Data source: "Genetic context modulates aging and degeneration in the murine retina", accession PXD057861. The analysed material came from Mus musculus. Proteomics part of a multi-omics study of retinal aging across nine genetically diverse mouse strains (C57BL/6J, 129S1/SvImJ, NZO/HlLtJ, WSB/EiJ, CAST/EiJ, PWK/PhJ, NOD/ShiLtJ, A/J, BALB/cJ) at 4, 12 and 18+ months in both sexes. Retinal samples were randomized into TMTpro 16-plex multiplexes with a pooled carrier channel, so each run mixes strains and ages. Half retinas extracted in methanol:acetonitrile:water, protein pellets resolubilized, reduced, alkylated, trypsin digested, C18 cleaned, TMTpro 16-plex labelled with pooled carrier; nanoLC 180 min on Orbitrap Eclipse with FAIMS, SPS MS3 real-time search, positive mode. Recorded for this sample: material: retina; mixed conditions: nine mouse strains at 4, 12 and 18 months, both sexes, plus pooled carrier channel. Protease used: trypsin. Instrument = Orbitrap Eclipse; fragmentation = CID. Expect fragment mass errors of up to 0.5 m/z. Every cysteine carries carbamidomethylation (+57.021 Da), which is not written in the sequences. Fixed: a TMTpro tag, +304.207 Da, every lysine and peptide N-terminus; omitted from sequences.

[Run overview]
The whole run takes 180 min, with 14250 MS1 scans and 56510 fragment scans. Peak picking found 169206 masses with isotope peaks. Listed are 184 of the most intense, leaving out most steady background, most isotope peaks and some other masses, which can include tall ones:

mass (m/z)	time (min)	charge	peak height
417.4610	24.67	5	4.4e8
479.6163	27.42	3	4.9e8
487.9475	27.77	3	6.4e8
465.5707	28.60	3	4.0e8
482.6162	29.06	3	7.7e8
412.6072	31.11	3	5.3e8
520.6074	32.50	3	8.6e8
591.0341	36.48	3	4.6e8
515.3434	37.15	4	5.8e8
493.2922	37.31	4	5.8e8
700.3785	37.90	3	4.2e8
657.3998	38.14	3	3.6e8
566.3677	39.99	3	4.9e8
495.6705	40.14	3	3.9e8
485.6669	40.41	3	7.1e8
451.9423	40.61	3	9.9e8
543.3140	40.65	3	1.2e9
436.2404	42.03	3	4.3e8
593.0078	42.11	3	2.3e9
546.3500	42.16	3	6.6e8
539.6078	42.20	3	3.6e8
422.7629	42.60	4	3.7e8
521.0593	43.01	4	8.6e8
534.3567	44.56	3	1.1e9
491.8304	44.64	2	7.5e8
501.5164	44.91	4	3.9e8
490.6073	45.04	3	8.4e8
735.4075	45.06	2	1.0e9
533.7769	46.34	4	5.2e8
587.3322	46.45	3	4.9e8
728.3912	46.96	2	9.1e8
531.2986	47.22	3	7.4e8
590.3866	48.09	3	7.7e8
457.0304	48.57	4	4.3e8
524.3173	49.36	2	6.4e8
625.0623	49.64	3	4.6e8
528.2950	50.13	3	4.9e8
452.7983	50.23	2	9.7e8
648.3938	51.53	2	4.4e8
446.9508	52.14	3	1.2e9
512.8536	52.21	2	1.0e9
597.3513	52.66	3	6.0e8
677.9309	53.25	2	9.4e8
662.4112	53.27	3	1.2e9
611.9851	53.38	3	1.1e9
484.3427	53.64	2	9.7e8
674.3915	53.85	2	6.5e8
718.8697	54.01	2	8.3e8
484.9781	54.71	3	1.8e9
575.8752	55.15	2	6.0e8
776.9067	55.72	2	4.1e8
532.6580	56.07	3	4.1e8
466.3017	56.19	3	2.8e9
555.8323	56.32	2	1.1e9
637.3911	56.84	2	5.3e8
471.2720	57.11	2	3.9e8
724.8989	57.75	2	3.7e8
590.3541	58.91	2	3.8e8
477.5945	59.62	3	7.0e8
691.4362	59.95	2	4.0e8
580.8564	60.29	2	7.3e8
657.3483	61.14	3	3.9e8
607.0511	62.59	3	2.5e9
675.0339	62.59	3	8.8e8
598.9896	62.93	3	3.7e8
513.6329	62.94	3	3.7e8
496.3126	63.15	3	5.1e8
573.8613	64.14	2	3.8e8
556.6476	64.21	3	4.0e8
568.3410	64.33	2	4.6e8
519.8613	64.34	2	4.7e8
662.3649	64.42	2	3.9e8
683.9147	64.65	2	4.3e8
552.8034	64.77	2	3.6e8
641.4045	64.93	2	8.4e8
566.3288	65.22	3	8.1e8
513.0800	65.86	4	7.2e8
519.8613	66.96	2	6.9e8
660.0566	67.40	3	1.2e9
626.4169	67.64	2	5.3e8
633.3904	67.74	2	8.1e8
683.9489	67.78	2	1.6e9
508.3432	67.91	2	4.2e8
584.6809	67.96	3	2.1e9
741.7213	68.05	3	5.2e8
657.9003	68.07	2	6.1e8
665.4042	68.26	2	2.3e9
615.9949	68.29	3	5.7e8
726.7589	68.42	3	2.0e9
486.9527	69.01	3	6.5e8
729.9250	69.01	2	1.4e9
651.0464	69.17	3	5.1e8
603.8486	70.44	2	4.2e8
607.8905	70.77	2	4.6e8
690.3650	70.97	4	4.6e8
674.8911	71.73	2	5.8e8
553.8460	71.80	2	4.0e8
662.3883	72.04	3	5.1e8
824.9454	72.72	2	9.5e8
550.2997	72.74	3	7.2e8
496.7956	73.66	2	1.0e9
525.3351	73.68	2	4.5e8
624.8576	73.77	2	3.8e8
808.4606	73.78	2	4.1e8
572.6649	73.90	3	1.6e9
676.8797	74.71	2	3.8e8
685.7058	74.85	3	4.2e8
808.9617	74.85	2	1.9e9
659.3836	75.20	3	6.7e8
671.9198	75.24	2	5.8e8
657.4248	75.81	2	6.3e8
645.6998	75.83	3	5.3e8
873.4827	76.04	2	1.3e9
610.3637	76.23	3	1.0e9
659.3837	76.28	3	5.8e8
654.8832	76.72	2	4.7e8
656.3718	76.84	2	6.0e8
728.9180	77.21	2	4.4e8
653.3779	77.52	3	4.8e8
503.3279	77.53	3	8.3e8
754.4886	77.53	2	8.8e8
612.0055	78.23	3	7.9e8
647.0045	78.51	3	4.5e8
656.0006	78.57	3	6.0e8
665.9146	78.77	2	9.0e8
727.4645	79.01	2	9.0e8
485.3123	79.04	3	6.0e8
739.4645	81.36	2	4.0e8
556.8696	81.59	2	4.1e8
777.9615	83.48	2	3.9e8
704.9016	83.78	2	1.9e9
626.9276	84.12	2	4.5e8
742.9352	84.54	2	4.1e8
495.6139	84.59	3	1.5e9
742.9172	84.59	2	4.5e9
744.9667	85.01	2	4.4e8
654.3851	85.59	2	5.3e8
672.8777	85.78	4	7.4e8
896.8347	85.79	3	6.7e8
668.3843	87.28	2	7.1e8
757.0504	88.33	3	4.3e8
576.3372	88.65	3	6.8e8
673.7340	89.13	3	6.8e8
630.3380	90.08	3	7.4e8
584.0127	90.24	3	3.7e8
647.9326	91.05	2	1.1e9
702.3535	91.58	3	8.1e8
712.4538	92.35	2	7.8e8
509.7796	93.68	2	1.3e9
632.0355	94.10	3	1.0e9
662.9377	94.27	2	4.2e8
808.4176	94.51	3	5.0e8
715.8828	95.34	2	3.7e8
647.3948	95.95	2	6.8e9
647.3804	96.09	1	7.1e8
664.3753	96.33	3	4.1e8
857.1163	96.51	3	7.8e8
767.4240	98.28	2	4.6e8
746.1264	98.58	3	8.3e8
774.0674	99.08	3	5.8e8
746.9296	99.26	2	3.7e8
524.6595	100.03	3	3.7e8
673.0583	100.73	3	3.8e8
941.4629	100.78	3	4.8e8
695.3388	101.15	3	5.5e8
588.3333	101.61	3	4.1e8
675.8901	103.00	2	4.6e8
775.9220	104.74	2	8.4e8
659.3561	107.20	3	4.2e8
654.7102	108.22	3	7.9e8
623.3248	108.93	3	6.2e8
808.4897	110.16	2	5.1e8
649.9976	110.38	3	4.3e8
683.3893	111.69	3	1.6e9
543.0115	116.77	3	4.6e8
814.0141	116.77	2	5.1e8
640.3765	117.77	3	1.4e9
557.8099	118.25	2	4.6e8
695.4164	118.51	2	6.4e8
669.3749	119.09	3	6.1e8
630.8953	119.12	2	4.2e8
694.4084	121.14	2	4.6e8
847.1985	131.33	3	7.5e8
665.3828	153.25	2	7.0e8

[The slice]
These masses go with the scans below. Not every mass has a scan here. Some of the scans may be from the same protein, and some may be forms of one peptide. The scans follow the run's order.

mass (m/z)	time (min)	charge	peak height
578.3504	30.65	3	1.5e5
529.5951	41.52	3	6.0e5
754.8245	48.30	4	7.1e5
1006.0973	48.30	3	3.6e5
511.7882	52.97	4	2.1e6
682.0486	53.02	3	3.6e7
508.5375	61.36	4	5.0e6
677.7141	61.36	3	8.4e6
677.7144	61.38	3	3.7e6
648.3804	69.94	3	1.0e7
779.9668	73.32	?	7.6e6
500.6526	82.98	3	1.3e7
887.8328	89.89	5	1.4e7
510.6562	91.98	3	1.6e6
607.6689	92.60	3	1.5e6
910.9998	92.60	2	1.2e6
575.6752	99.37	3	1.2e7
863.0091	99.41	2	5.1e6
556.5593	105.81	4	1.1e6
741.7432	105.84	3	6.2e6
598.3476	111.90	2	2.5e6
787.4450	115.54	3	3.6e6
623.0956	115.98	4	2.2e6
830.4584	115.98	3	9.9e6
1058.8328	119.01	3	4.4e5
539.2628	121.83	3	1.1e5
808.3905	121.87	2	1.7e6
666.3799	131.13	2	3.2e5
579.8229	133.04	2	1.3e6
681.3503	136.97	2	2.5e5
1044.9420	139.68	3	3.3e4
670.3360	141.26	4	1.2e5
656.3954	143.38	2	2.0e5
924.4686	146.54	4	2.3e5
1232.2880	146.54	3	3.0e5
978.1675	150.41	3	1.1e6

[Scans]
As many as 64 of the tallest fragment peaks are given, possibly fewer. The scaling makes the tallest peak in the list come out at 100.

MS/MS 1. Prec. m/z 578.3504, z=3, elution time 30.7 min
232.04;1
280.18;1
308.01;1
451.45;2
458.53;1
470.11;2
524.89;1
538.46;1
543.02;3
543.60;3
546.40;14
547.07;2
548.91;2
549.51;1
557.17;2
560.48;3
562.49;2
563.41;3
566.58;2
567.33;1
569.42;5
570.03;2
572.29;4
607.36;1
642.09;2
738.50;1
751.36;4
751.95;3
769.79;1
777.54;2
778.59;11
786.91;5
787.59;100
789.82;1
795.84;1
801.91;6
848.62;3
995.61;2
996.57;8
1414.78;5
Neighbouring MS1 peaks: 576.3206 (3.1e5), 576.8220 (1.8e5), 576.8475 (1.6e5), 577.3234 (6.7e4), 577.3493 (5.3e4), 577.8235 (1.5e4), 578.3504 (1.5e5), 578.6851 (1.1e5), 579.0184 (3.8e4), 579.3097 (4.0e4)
First choice: KNSGTGEK (moderate, 80%) / none of these (very weak, 20%)
Protein: Myelin expression factor 2 (Myef2, Q8C854), if the peptide is right
Peaks accounted for:
y5-NH3 778.59
y7 996.57
y2-NH3 563.41
b7²⁺ 642.09
b4 995.61
y4 738.50

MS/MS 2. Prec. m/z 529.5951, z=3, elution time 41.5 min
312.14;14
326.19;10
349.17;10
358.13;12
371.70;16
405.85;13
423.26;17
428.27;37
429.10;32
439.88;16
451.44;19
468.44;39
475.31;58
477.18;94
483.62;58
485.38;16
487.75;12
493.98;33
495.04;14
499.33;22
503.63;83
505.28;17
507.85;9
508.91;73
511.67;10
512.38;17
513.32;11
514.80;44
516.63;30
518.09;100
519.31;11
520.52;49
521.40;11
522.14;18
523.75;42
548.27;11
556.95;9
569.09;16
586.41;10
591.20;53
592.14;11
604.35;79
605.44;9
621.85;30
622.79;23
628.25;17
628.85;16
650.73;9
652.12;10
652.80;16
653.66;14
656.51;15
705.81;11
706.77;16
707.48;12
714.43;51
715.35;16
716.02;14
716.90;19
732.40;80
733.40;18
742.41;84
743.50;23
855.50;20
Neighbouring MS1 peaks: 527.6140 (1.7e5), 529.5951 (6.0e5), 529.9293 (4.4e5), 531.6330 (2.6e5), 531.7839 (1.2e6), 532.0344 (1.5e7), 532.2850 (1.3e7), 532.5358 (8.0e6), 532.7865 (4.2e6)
First choice: YCNLQEYHR (very strong, 99%)
Protein: Interferon-induced protein with tetratricopeptide repeats 3 (Ifit3, Q64345)
Peaks accounted for:
b3 742.41
y5 732.40
y4 604.35
y3 475.31
a3 714.43
precursor-H2O³⁺ 523.75
b1 468.44
b4²⁺ 428.27
b3 13C 743.50
b4 855.50
y5 13C 733.40
y6²⁺ 423.26
y2 312.14
y4 13C 605.44
b6²⁺ 556.95

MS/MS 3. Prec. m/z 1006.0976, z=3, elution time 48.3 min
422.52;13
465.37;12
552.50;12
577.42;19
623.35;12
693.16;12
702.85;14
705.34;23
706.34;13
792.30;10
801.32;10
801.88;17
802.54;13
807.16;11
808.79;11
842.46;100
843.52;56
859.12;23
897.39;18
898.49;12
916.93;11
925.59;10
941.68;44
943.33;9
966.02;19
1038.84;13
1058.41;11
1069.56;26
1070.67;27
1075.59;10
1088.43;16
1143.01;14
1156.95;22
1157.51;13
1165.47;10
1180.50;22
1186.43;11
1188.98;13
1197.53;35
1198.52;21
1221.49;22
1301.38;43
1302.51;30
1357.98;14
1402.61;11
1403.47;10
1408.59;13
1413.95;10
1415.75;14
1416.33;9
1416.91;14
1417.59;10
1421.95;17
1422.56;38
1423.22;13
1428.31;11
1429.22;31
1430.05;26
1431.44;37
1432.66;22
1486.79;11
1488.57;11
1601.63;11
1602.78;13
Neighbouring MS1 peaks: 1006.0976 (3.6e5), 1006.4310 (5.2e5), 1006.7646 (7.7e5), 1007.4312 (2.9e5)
First choice: CSANCCEDTQASMQQVHQCIER (very strong, 99%)
Protein: Protein FAM136A (Fam136a, Q9CR98)
Peaks accounted for:
y6 842.46
y6 13C 843.52
y7 941.68
b8 1301.38
y9 or y19²⁺ 1197.53
b8 13C 1302.51
y8 1069.56
y5 705.34
y9-NH3 1180.50
b17²⁺ 1156.95
y4 577.42
b5 897.39
b21²⁺ 1421.95
b16²⁺ 1088.43
y11 1415.75
y5 13C 706.34
b15²⁺ 1038.84
b1 465.37
b3 623.35
b5 13C 898.49
b9 1402.61
b7 1186.43
b11 1601.63
y12 1486.79
b9 13C 1403.47
b11²⁺ 801.32

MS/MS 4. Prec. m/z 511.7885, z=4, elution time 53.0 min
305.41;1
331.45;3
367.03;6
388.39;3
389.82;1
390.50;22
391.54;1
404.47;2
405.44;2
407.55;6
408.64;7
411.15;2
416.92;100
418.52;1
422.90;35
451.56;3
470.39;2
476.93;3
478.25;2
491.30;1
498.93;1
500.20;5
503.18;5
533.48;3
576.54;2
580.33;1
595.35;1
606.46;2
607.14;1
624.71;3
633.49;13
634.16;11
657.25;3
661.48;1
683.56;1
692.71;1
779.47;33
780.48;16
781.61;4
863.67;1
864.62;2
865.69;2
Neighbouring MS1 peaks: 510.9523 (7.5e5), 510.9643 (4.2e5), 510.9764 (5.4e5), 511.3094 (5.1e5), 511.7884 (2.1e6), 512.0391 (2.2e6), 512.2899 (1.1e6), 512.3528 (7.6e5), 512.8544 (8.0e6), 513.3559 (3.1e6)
First choice: VEQATKPSFESGR (very strong, 99%)
Protein: RNA-binding motif protein, X chromosome (Rbmx, Q9WV02) (or a close relative)
Peaks accounted for:
y7 779.47
y7²⁺ 390.50
y7 13C 780.48
b6²⁺ or a3 633.49
b2 533.48
y9²⁺ 657.25
b6-H2O²⁺ 624.71

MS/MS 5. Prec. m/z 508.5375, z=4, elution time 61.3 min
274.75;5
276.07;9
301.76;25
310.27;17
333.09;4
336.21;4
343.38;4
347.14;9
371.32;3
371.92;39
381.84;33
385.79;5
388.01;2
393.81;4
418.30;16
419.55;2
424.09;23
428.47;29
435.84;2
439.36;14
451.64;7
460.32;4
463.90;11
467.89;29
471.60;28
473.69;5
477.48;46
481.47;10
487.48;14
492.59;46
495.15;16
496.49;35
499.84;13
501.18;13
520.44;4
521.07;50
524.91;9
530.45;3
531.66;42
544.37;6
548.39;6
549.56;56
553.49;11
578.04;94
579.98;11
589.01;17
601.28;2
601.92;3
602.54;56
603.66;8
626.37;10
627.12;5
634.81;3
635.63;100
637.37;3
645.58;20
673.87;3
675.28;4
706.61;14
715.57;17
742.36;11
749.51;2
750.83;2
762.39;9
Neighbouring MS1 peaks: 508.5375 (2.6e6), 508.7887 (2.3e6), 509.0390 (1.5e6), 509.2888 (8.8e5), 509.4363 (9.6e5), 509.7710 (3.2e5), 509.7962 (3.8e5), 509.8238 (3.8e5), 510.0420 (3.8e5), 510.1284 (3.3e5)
First choice: IIACDGGGGALGHPK (very strong, 99%)
Protein: NADH dehydrogenase [ubiquinone] iron-sulfur protein 6, mitochondrial (Ndufs6, P52503)
Peaks accounted for:
y11²⁺ 635.63
y10²⁺ 578.04
y9²⁺ 549.56
b3 602.54
y8²⁺ 521.07
y7²⁺ 492.59
y12³⁺ 477.48
b2 531.66
y4²⁺ 371.92
b7²⁺ 496.49
y5²⁺ 428.47
b11²⁺ 645.58
b10²⁺ 589.01
y12²⁺ 715.57
b1 418.30
b7-H2O²⁺ 487.48
y13³⁺ 501.18
b9²⁺ 553.49
y6²⁺ 463.90
b4 762.39
b8²⁺ 524.91
b3 13C 603.66
y2 548.39
y2-H2O 530.45

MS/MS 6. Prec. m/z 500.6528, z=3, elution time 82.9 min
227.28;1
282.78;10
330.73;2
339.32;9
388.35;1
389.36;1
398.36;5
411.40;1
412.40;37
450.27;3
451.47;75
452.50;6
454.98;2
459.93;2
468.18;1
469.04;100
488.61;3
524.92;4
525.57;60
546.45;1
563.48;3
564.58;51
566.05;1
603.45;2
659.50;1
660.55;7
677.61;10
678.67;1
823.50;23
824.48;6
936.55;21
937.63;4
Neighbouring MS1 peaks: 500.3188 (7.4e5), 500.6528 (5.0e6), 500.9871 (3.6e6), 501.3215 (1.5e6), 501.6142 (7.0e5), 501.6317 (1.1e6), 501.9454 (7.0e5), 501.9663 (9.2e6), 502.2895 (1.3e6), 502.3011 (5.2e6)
First choice: FINSGILK (strong, 85%) / RAQYLIK (very weak, 10%)
The evidence is split between these peptides.
Protein: Lymphocyte antigen 6H (Ly6h, Q9WUC3)
Peaks accounted for, taking the likeliest candidate:
y1 451.47
y2 564.58
b5²⁺ 412.40
b5 823.50
b6 936.55
y3 677.61
y2²⁺ 282.78
y3²⁺ 339.32
y3-NH3 660.55
b5 13C 824.48
b6 13C 937.63
y7²⁺ 524.92
y3 13C 678.67

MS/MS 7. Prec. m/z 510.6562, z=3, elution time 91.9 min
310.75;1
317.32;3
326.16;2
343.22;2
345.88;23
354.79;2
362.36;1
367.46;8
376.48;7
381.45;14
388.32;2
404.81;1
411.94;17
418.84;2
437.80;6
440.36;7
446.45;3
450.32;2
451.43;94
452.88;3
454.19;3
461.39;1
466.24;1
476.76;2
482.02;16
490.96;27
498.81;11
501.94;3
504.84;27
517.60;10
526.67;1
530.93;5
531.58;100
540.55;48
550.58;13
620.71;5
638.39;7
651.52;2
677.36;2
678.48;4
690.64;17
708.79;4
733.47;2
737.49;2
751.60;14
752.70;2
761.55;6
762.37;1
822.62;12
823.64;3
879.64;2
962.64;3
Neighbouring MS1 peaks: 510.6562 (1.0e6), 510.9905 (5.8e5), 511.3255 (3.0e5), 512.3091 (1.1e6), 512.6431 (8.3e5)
First choice: VFSIAGTVK (very strong, 99%)
Protein: Myelin expression factor 2 (Myef2, Q8C854)
Peaks accounted for:
b8-H2O²⁺ 531.58
y1 451.43
b8²⁺ 540.55
precursor-H2O³⁺ 504.84
y4-H2O²⁺ 345.88
b5²⁺ 411.94
y4-H2O 690.64
y5-H2O²⁺ 381.45
b4 751.60
y2 550.58
b5 822.62
b4-H2O²⁺ 367.46
b3 638.39
b6²⁺ 440.36
y5-H2O 761.55
b5 13C 823.64
y4²⁺ 354.79
y3 651.52
b6 879.64
b4 13C 752.70
y5-H2O 13C 762.37

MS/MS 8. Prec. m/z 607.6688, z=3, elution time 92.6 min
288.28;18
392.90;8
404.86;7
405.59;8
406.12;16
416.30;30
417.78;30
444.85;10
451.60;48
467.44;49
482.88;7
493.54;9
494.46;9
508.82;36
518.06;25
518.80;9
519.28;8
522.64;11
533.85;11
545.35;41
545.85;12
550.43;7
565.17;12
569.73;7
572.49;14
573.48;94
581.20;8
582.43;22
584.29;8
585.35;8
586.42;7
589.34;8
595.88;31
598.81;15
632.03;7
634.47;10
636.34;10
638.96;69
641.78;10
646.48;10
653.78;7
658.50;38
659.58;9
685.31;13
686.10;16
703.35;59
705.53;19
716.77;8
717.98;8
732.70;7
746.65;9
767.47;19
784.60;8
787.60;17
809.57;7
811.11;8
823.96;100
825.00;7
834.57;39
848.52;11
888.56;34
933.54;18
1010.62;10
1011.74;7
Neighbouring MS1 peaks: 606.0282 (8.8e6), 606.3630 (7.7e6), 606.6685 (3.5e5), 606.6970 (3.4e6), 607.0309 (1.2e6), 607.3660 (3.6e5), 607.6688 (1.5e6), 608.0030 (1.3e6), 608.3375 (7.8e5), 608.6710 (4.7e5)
First choice: ESIAEVTELEQIR (very strong, 99%)
Protein: IQ motif and SEC7 domain-containing protein 3 (Iqsec3, Q3TES0)
Peaks accounted for:
b12²⁺ 823.96
b8-H2O²⁺ 573.48
b9²⁺ 638.96
b10²⁺ 703.35
b6²⁺ 467.44
y4 545.35
b5 834.57
y5 658.50
b7-H2O²⁺ 508.82
y7 888.56
y3 416.30
b7²⁺ 518.06
b8²⁺ 582.43
b4 705.53
b11²⁺ 767.47
y2 288.28
b6 933.54
y6 787.60
y7²⁺ 444.85
b3 634.47
y8²⁺ 494.46
y5 13C 659.58

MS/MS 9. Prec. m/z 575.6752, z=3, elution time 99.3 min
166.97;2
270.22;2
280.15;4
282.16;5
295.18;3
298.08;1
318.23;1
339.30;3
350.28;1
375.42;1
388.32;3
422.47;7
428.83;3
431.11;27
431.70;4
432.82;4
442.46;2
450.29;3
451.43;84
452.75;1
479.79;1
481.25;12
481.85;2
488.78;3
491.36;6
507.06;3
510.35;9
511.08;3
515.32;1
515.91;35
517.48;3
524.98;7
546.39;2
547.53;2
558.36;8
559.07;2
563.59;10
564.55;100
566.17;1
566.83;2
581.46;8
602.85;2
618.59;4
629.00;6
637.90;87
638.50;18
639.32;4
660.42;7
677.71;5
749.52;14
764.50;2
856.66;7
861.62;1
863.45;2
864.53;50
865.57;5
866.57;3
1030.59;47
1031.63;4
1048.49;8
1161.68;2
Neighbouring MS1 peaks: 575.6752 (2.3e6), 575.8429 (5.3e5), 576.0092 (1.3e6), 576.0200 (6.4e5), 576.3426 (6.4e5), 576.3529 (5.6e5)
First choice: IEAMDPSILK (very strong, 99%)
Protein: Vesicle-fusing ATPase (Nsf, P46460)
Peaks accounted for:
y2 564.55
b9²⁺ 637.90
y1 451.43
b5 864.53
b7-H2O 1030.59
b7-H2O²⁺ 515.91
y5²⁺ 431.11
b4 749.52
b6²⁺ 481.25
b7 1048.49
b7²⁺ 524.98
y5-H2O²⁺ 422.47
b9-H2O²⁺ 629.00
b5 13C 865.57
y3 677.71
b7-H2O 13C 1031.63
b3 618.59
y3²⁺ 339.30
b8 1161.68
y5 861.62

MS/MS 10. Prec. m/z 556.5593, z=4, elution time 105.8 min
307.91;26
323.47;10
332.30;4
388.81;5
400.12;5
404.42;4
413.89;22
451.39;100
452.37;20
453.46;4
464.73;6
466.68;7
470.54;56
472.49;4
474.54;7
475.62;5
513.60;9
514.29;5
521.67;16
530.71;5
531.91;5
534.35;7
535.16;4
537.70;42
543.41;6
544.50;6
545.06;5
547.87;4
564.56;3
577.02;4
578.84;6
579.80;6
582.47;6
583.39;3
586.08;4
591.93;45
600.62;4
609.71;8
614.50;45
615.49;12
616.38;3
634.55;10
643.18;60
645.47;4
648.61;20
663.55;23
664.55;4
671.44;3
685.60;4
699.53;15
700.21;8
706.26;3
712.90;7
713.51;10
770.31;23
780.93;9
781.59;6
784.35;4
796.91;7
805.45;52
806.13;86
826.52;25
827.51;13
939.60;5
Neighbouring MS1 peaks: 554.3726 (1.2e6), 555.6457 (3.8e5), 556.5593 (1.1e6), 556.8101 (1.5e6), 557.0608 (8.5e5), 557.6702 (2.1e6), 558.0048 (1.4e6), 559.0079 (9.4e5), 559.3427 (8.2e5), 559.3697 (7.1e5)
First choice: VTSAYLQDIENAYK (very strong, 99%)
Protein: NADH dehydrogenase [ubiquinone] 1 alpha subcomplex subunit 10, mitochondrial (Ndufa10, Q99LC3)
Peaks accounted for:
y1 451.39
y8²⁺ 643.18
b6²⁺ 470.54
b12²⁺ 805.45
b8²⁺ 591.93
y2 614.50
y2²⁺ 307.91
b5 826.52
b4 663.55
b11²⁺ 770.31
b5²⁺ 413.89
y1 13C 452.37
b9²⁺ 648.61
y6²⁺ 521.67
y9²⁺ 699.53
b5 13C 827.51
y2 13C 615.49
y10²⁺ 780.93
y7²⁺ 578.84
b6 939.60
b4 13C 664.55
y3 685.60
b1 404.42
b4-H2O 645.47

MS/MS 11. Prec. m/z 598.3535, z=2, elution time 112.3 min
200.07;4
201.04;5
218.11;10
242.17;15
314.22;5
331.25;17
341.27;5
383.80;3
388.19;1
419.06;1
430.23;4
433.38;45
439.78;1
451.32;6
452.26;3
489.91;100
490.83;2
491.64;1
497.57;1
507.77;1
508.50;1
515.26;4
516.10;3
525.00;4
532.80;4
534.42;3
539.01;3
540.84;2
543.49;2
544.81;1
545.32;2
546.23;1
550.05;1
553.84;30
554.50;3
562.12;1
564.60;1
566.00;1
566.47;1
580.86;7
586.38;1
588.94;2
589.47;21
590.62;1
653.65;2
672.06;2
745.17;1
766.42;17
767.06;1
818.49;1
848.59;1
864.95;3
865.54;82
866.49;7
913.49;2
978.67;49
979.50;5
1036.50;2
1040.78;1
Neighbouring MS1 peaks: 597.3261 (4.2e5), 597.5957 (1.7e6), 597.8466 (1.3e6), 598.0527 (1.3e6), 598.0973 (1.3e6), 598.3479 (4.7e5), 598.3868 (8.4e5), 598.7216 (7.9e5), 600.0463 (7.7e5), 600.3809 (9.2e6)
First choice: FSNLVLQA (very strong, 99%)
Protein: Vesicle-fusing ATPase (Nsf, P46460)
Peaks accounted for:
b5 865.54
b6 978.67
precursor-H2O²⁺ 589.47
y3 331.25
b4 766.42
y2 218.11
b5 13C 866.49
y3-NH3 314.22
y2-NH3 201.04
b6 13C 979.50
y2-H2O 200.07
y4 430.23
b1 452.26

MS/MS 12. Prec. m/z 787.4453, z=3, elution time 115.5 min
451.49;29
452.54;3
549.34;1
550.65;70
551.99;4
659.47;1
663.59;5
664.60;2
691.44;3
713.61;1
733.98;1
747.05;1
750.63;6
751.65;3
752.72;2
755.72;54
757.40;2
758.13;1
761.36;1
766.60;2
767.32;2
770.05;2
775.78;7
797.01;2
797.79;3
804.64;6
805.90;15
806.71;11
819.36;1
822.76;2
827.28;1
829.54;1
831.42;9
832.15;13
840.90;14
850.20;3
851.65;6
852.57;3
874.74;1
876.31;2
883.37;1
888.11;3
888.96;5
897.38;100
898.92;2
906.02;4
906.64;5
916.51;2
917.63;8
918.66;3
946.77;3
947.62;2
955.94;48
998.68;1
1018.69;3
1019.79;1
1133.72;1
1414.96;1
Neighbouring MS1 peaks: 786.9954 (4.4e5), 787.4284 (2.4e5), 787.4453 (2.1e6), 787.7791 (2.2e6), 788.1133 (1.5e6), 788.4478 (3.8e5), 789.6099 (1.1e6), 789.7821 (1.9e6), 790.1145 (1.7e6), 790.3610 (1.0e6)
First choice: ASDIILTDDNFTSIVK (very strong, 99%)
Protein: Plasma membrane calcium-transporting ATPase 1 (Atp2b1, G5E829) (or a close relative)
Peaks accounted for:
b14-H2O²⁺ 897.38
y2 550.65
b11²⁺ 755.72
b15²⁺ 955.94
y1 451.49
b12²⁺ 805.90
b13-H2O²⁺ or b13-NH3²⁺ 840.90
b6 917.63
y5 851.65
b5 804.64
y4 750.63
y3 663.59
b14²⁺ 906.02
b15-H2O²⁺ 946.77
b6 13C 918.66
b4 691.44
b7 1018.69
y4 13C 751.65
y5 13C 852.57
y1 13C 452.54
y3 13C 664.60
b7 13C 1019.79
b8 1133.72

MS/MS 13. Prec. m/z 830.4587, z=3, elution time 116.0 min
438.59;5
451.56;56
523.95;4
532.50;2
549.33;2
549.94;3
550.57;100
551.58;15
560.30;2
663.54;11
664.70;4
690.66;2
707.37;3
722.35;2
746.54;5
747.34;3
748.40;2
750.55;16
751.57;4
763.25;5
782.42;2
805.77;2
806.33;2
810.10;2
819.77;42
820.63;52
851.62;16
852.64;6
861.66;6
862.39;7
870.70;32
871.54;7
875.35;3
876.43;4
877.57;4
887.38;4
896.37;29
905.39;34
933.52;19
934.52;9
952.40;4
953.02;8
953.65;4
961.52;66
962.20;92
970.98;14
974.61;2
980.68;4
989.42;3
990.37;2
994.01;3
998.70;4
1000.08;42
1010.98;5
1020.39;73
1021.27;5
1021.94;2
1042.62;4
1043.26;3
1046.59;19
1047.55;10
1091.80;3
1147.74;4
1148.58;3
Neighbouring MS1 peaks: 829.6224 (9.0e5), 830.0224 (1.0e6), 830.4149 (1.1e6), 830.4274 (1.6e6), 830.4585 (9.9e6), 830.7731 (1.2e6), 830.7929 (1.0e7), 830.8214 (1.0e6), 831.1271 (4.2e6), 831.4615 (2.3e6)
Relative to scan 12, this peptide measures about 129.04 Da heavier. Shared peaks include that scan's y1, y2, y3, y4 and y5. Moved by the same mass, divided by the ion's charge: scan 12's b5 to 933.52 (b6 here), b6 to 1046.59 (b7 here), b7 to 1147.74 (b8 here), b11²⁺ to 819.77 (b12²⁺ here), b12²⁺ to 870.70 (b13²⁺ here).
First choice: EASDIILTDDNFTSIVK (very strong, 99%)
Protein: Plasma membrane calcium-transporting ATPase 1 (Atp2b1, G5E829) (or a close relative)
Peaks accounted for:
y2 550.57
b16²⁺ 1020.39
b15-H2O²⁺ 961.52
y1 451.56
b12²⁺ 819.77
b13²⁺ 870.70
b6 933.52
b7 1046.59
y4 750.55
y5 851.62
y2 13C 551.58
b15²⁺ 970.98
y3 663.54
b7 13C 1047.55
b6 13C 934.52
y5 13C 852.64
y6-H2O 980.68
y4 13C 751.57
b8 1147.74
y6 998.70
y3 13C 664.70
b8 13C 1148.58
b4 707.37

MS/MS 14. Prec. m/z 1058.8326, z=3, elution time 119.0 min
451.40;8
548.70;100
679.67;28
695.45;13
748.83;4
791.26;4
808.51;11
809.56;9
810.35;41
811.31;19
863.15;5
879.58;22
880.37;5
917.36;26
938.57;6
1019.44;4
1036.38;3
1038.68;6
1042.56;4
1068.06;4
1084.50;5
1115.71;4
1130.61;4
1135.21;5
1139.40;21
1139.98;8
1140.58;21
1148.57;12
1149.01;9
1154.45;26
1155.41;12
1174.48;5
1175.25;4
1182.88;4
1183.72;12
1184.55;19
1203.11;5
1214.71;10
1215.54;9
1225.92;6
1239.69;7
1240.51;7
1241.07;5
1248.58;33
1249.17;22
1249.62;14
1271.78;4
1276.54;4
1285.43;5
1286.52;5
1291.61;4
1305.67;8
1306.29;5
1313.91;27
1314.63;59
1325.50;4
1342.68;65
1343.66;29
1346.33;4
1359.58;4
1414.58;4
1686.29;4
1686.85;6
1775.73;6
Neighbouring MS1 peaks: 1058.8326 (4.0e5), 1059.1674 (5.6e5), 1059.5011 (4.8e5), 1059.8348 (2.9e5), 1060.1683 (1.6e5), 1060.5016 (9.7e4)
First choice: FGWDPCFQPDGYEQTYAEMPK (very strong, 99%)
Protein: Inosine triphosphate pyrophosphatase (Itpa, Q9D892)
Peaks accounted for:
y2 548.70
b8 1342.68
b4 810.35
b18²⁺ 1248.58
b8 13C 1343.66
y3 679.67
b19²⁺ 1313.91
y13²⁺ 917.36
y5 879.58
b3 695.45
b16²⁺ 1148.57
y4 808.51
b7 1214.71
b7 13C 1215.54
b16-H2O²⁺ or b16-NH3²⁺ 1139.98
y1 451.40
b18-H2O²⁺ 1239.69
y8 1271.78
y6 1042.56

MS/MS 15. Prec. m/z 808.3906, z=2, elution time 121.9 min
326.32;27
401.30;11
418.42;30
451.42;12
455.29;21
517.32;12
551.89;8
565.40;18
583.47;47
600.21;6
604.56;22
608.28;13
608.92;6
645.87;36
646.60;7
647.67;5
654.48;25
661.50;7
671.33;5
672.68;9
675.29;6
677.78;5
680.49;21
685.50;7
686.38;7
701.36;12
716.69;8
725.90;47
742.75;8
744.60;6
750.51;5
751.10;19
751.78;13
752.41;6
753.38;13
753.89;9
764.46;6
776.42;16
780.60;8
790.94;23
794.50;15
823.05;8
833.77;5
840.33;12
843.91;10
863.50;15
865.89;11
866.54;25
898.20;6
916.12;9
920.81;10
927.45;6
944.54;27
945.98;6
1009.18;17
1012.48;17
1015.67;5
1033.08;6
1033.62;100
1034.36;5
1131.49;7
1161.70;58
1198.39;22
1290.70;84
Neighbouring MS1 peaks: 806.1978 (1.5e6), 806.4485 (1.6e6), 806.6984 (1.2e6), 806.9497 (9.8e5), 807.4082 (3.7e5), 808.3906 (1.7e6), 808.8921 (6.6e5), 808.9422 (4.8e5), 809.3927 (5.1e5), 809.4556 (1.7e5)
First choice: LWGDSGIQECF (very strong, 99%)
Protein: Guanine nucleotide-binding protein G(o) subunit alpha (Gnao1, P18872)
Peaks accounted for:
b7 1033.62
b9 1290.70
b8 1161.70
y4 583.47
b1 418.42
y2 326.32
b2 604.56
y10 1198.39
y3 455.29
y9 1012.48
b4 776.42
b5 863.50
y6 753.38
y7 840.33
b3 661.50
b7-H2O 1015.67

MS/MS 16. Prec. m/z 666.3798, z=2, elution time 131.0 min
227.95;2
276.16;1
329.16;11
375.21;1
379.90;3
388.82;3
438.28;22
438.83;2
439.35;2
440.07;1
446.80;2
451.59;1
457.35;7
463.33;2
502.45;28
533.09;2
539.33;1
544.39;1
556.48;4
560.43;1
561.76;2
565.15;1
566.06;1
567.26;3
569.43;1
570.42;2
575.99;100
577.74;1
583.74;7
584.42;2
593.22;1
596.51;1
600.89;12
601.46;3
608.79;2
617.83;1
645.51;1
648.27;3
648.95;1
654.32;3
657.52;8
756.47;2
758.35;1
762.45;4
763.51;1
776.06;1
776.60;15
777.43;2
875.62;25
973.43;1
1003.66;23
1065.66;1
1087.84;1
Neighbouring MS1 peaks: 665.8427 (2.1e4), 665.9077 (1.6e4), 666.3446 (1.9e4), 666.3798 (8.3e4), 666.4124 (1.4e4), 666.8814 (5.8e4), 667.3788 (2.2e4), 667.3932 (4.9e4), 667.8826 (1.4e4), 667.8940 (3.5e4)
First choice: SLASIVQFY (very strong, 98%)
Protein: Metastasis-associated protein MTA2 (Mta2, Q9R190)
Peaks accounted for:
b3 or b8²⁺ 575.99
b6 875.62
b7 1003.66
b5 776.60
y2 329.16
precursor-H2O²⁺ 657.52
y3 457.35
y4 556.48
b5 13C 777.43

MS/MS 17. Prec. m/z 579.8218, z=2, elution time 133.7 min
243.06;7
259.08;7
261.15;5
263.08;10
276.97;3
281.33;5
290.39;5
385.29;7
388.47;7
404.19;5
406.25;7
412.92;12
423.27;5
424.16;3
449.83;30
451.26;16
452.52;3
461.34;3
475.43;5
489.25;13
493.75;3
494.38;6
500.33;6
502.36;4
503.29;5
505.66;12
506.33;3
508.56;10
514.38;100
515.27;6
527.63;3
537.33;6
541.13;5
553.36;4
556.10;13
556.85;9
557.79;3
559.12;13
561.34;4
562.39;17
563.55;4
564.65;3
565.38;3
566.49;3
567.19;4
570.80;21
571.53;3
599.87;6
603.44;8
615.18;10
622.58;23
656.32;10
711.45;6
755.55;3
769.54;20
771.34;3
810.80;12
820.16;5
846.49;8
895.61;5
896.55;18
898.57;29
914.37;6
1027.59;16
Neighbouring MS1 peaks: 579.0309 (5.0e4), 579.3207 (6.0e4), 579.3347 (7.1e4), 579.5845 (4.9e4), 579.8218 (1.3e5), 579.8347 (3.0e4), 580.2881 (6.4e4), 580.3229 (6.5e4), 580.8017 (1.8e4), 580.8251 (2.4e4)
First choice: VAFFEEL (very strong, 99%)
Protein: Merlin (Nf2, P46662)
Peaks accounted for:
b5 898.57
b3 622.58
precursor-H2O²⁺ 570.80
b4 769.54
b6 1027.59
y4 537.33
y2 261.15
b2 475.43
y6 755.55

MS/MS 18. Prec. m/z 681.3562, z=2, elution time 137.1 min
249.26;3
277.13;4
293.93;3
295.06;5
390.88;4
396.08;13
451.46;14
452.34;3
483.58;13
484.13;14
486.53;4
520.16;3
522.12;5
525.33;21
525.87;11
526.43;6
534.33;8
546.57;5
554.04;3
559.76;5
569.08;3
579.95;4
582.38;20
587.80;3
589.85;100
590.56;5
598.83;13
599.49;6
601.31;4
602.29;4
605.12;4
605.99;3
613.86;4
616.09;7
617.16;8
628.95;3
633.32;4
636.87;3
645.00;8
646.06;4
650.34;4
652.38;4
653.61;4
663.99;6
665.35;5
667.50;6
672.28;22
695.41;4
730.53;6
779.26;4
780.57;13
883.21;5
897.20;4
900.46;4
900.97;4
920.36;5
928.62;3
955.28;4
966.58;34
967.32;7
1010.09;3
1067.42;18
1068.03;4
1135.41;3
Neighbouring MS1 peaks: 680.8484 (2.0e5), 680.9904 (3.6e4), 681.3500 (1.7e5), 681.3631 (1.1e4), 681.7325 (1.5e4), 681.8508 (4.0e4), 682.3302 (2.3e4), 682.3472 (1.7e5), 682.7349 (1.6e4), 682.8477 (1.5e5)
First choice: NTFLWTEF (very strong, 99%)
Protein: Type 1 phosphatidylinositol 4,5-bisphosphate 4-phosphatase (Pip4p1, Q3TWL2)
Peaks accounted for:
b5 966.58
precursor-H2O²⁺ 672.28
y4 582.38
b6 1067.42
b4 780.57
y3 396.08
b3 667.50
y2 295.06
y5 695.41
y2-H2O 277.13
b3-NH3 650.34

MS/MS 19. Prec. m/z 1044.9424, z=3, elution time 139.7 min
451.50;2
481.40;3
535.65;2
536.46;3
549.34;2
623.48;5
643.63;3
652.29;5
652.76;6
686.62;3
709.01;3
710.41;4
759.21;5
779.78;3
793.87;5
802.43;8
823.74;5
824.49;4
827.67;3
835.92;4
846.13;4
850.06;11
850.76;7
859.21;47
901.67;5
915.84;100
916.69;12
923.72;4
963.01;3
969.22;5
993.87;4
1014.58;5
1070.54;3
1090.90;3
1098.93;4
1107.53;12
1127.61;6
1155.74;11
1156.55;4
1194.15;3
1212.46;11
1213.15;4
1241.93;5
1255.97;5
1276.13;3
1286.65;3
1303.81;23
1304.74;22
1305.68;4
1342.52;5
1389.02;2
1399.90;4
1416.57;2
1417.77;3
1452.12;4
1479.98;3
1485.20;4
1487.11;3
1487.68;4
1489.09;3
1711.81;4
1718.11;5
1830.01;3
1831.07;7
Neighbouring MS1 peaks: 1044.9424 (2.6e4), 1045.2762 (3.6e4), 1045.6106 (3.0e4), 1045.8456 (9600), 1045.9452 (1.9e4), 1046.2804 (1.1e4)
First choice: AKFDGIFESLLPVNGLLSGDK (very strong, 99%)
Protein: Epidermal growth factor receptor substrate 15-like 1 (Eps15l1, Q60902)
Peaks accounted for:
b11²⁺ 915.84
b10²⁺ 859.21
y10 1303.81
y10 13C 1304.74
y8 1107.53
b10-H2O²⁺ 850.06
b17²⁺ 1212.46
b16²⁺ 1155.74
b5 1127.61
y3 623.48
b18²⁺ 1255.97
y4 710.41
b11 1830.01
y11²⁺ 709.01
y2-NH3 549.34
y1 451.50

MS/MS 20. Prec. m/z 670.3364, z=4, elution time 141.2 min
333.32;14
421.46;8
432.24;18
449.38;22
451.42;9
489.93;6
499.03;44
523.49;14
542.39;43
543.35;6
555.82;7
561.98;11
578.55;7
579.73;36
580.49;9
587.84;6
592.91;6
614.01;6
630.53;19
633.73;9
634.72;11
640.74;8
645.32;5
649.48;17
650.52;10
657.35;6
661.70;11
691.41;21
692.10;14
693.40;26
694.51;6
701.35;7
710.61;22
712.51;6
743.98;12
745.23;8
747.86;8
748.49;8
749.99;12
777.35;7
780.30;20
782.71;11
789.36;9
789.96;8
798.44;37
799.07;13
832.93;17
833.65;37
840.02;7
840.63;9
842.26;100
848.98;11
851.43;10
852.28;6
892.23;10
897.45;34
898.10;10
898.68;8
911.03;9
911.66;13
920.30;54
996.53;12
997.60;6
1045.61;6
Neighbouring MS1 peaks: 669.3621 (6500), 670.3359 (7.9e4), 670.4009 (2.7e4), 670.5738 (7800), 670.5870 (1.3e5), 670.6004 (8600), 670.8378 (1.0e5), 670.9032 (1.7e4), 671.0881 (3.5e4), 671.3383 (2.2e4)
First choice: LCDFGVSGQLIDSMANSFVGTR (very strong, 99%)
Protein: Dual specificity mitogen-activated protein kinase kinase 1 (Map2k1, P31938) (or a close relative)
Peaks accounted for:
y16²⁺ 842.26
y18²⁺ 920.30
b7²⁺ 542.39
y15²⁺ 798.44
b5 897.45
b3 693.40
y7 780.30
y4 432.24
y12²⁺ 649.48
y3 333.32
b6 996.53
b13²⁺ 848.98
y8 851.43
b11²⁺ 747.86
b13-H2O²⁺ 840.02
y11²⁺ 592.91
b3 13C 694.51
b6 13C 997.60
y8 13C 852.28

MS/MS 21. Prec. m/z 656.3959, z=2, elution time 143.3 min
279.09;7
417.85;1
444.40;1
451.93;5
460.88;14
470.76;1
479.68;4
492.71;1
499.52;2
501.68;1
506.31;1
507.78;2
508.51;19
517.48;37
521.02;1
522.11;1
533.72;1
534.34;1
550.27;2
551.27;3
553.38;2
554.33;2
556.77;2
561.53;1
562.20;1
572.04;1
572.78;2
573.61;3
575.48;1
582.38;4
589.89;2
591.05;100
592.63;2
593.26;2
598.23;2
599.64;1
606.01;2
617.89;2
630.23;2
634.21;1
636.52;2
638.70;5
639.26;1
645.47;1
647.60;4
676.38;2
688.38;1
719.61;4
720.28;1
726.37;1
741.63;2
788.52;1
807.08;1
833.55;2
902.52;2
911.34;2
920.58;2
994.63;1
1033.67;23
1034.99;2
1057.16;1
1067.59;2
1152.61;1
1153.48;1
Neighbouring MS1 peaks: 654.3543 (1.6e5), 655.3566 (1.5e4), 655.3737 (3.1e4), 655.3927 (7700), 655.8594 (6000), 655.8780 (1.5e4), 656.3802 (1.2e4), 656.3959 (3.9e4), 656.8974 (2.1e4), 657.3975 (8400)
First choice: STLINSLFL (strong, 95%)
Protein: Septin-7 (Septin7, O55131) (or a close relative)
Peaks accounted for:
b7 1033.67
y2 279.09
b4 719.61
precursor-H2O²⁺ 647.60
b5 833.55

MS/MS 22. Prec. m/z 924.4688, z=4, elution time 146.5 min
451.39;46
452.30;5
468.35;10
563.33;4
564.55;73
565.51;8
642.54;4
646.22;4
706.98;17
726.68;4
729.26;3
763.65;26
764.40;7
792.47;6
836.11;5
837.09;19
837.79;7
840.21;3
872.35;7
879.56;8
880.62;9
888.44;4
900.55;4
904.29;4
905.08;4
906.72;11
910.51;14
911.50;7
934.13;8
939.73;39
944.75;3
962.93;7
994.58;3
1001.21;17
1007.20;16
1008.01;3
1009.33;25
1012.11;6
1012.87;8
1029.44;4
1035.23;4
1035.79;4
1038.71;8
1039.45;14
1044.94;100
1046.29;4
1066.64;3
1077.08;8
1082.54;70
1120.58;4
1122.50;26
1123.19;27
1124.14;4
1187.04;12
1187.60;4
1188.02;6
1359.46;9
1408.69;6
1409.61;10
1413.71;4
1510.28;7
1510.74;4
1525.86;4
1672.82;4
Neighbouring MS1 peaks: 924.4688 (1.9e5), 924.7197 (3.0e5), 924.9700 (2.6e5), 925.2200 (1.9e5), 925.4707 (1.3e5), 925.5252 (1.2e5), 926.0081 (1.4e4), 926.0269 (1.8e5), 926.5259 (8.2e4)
First choice: YPDETPLYEIFSQENLEDNDVSDILK (very strong, 99%)
Protein: RWD domain-containing protein 1 (Rwdd1, Q9CQK7)
Peaks accounted for:
y2 564.55
y1 451.39
b10²⁺ 763.65
b16²⁺ 1122.50
b14²⁺ 1009.33
b11²⁺ 837.09
b9²⁺ 706.98
b5 910.51
b17²⁺ 1187.04
b1 468.35
b20²⁺ 1359.46
b12²⁺ 880.62
y2 13C 565.51
y5 879.56
b5 13C 911.50
y15²⁺ 1012.11
b21²⁺ 1408.69
y1 13C 452.30
b7 1120.58
y10²⁺ 726.68
b11 1672.82
b10 1525.86
b13²⁺ 944.75
y12²⁺ 840.21

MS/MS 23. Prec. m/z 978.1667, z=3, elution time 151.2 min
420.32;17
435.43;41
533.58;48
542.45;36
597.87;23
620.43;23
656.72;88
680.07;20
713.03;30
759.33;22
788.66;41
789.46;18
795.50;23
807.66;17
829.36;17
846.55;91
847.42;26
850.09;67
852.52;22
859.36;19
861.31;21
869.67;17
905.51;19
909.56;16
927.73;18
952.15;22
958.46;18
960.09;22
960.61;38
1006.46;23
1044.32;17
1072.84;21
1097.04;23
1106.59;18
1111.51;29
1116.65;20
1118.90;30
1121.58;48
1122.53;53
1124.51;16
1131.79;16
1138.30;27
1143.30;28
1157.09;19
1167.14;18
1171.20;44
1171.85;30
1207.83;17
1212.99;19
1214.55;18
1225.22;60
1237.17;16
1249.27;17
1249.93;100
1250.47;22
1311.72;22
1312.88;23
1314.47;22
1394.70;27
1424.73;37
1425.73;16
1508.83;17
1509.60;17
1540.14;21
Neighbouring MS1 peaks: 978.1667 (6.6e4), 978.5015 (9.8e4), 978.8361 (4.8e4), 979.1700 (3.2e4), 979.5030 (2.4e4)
First choice: DLPASPVDLVINCLDCPENAFLR (very strong, 99%)
Protein: Enhancer of mRNA-decapping protein 3 (Edc3, Q8K2D3)
Peaks accounted for:
b20²⁺ 1249.93
y7 846.55
b13²⁺ 850.09
b2 533.58
y9 1121.58
y3 435.43
b5 788.66
b11 1424.73
b11²⁺ 713.03
y20-H2O²⁺ 1143.30
y11 1394.70
y7 13C 847.42
y5 620.43
y8 1006.46
b21-H2O²⁺ 1314.47
b10 1311.72
y14²⁺ 861.31
y19²⁺ 1116.65
b18²⁺ 1157.09
b19²⁺ 1214.55
b1 420.32
b16²⁺ 1044.32
y12 1508.83
b11 13C 1425.73

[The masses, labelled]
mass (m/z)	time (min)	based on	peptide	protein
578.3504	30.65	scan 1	KNSGTGEK (uncertain)	Myef2, if the peptide is right
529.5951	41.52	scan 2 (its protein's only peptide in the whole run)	YCNLQEYHR	Ifit3 (rests on one peptide)
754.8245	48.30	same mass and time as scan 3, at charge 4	CSANCCEDTQASMQQVHQCIER	Fam136a
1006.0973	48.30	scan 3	CSANCCEDTQASMQQVHQCIER	Fam136a
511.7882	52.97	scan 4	VEQATKPSFESGR	Rbmx (or a close relative)
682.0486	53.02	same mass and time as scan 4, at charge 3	VEQATKPSFESGR	Rbmx (or a close relative)
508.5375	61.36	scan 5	IIACDGGGGALGHPK	Ndufs6
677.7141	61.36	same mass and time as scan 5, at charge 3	IIACDGGGGALGHPK	Ndufs6
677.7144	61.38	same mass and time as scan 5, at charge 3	IIACDGGGGALGHPK	Ndufs6
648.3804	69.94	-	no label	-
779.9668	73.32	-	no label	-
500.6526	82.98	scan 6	FINSGILK	Ly6h
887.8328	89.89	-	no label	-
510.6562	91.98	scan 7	VFSIAGTVK	Myef2
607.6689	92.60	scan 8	ESIAEVTELEQIR	Iqsec3
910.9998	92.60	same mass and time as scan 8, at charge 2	ESIAEVTELEQIR	Iqsec3
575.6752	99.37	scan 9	IEAMDPSILK	Nsf
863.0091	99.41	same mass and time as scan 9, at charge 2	IEAMDPSILK	Nsf
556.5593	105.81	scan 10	VTSAYLQDIENAYK	Ndufa10
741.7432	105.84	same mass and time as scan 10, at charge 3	VTSAYLQDIENAYK	Ndufa10
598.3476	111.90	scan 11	FSNLVLQA	Nsf
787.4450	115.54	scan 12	ASDIILTDDNFTSIVK	Atp2b1 (or a close relative)
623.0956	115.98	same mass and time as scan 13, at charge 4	EASDIILTDDNFTSIVK	Atp2b1 (or a close relative)
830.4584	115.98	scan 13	EASDIILTDDNFTSIVK	Atp2b1 (or a close relative)
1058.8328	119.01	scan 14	FGWDPCFQPDGYEQTYAEMPK	Itpa
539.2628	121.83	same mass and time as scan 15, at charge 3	LWGDSGIQECF	Gnao1
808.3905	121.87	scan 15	LWGDSGIQECF	Gnao1
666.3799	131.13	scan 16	SLASIVQFY	Mta2
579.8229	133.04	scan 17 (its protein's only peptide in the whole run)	VAFFEEL	Nf2 (rests on one peptide)
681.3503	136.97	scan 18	NTFLWTEF	Pip4p1
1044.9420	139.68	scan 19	AKFDGIFESLLPVNGLLSGDK	Eps15l1
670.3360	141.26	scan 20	LCDFGVSGQLIDSMANSFVGTR	Map2k1 (or a close relative)
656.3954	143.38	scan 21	STLINSLFL	Septin7 (or a close relative)
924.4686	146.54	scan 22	YPDETPLYEIFSQENLEDNDVSDILK	Rwdd1
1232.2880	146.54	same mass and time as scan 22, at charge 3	YPDETPLYEIFSQENLEDNDVSDILK	Rwdd1
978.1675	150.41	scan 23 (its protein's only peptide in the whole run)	DLPASPVDLVINCLDCPENAFLR	Edc3 (rests on one peptide)

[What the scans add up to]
- Scans 9 and 11: 2 peptides of Vesicle-fusing ATPase (Nsf, P46460). These scans cover residues 152-161 and 618-625 of its 744 residues.
- Scans 12 and 13: 2 peptides of Plasma membrane calcium-transporting ATPase 1 (Atp2b1, G5E829). These scans cover residues 824-840 of its 1220 residues. Each could also come from a close relative.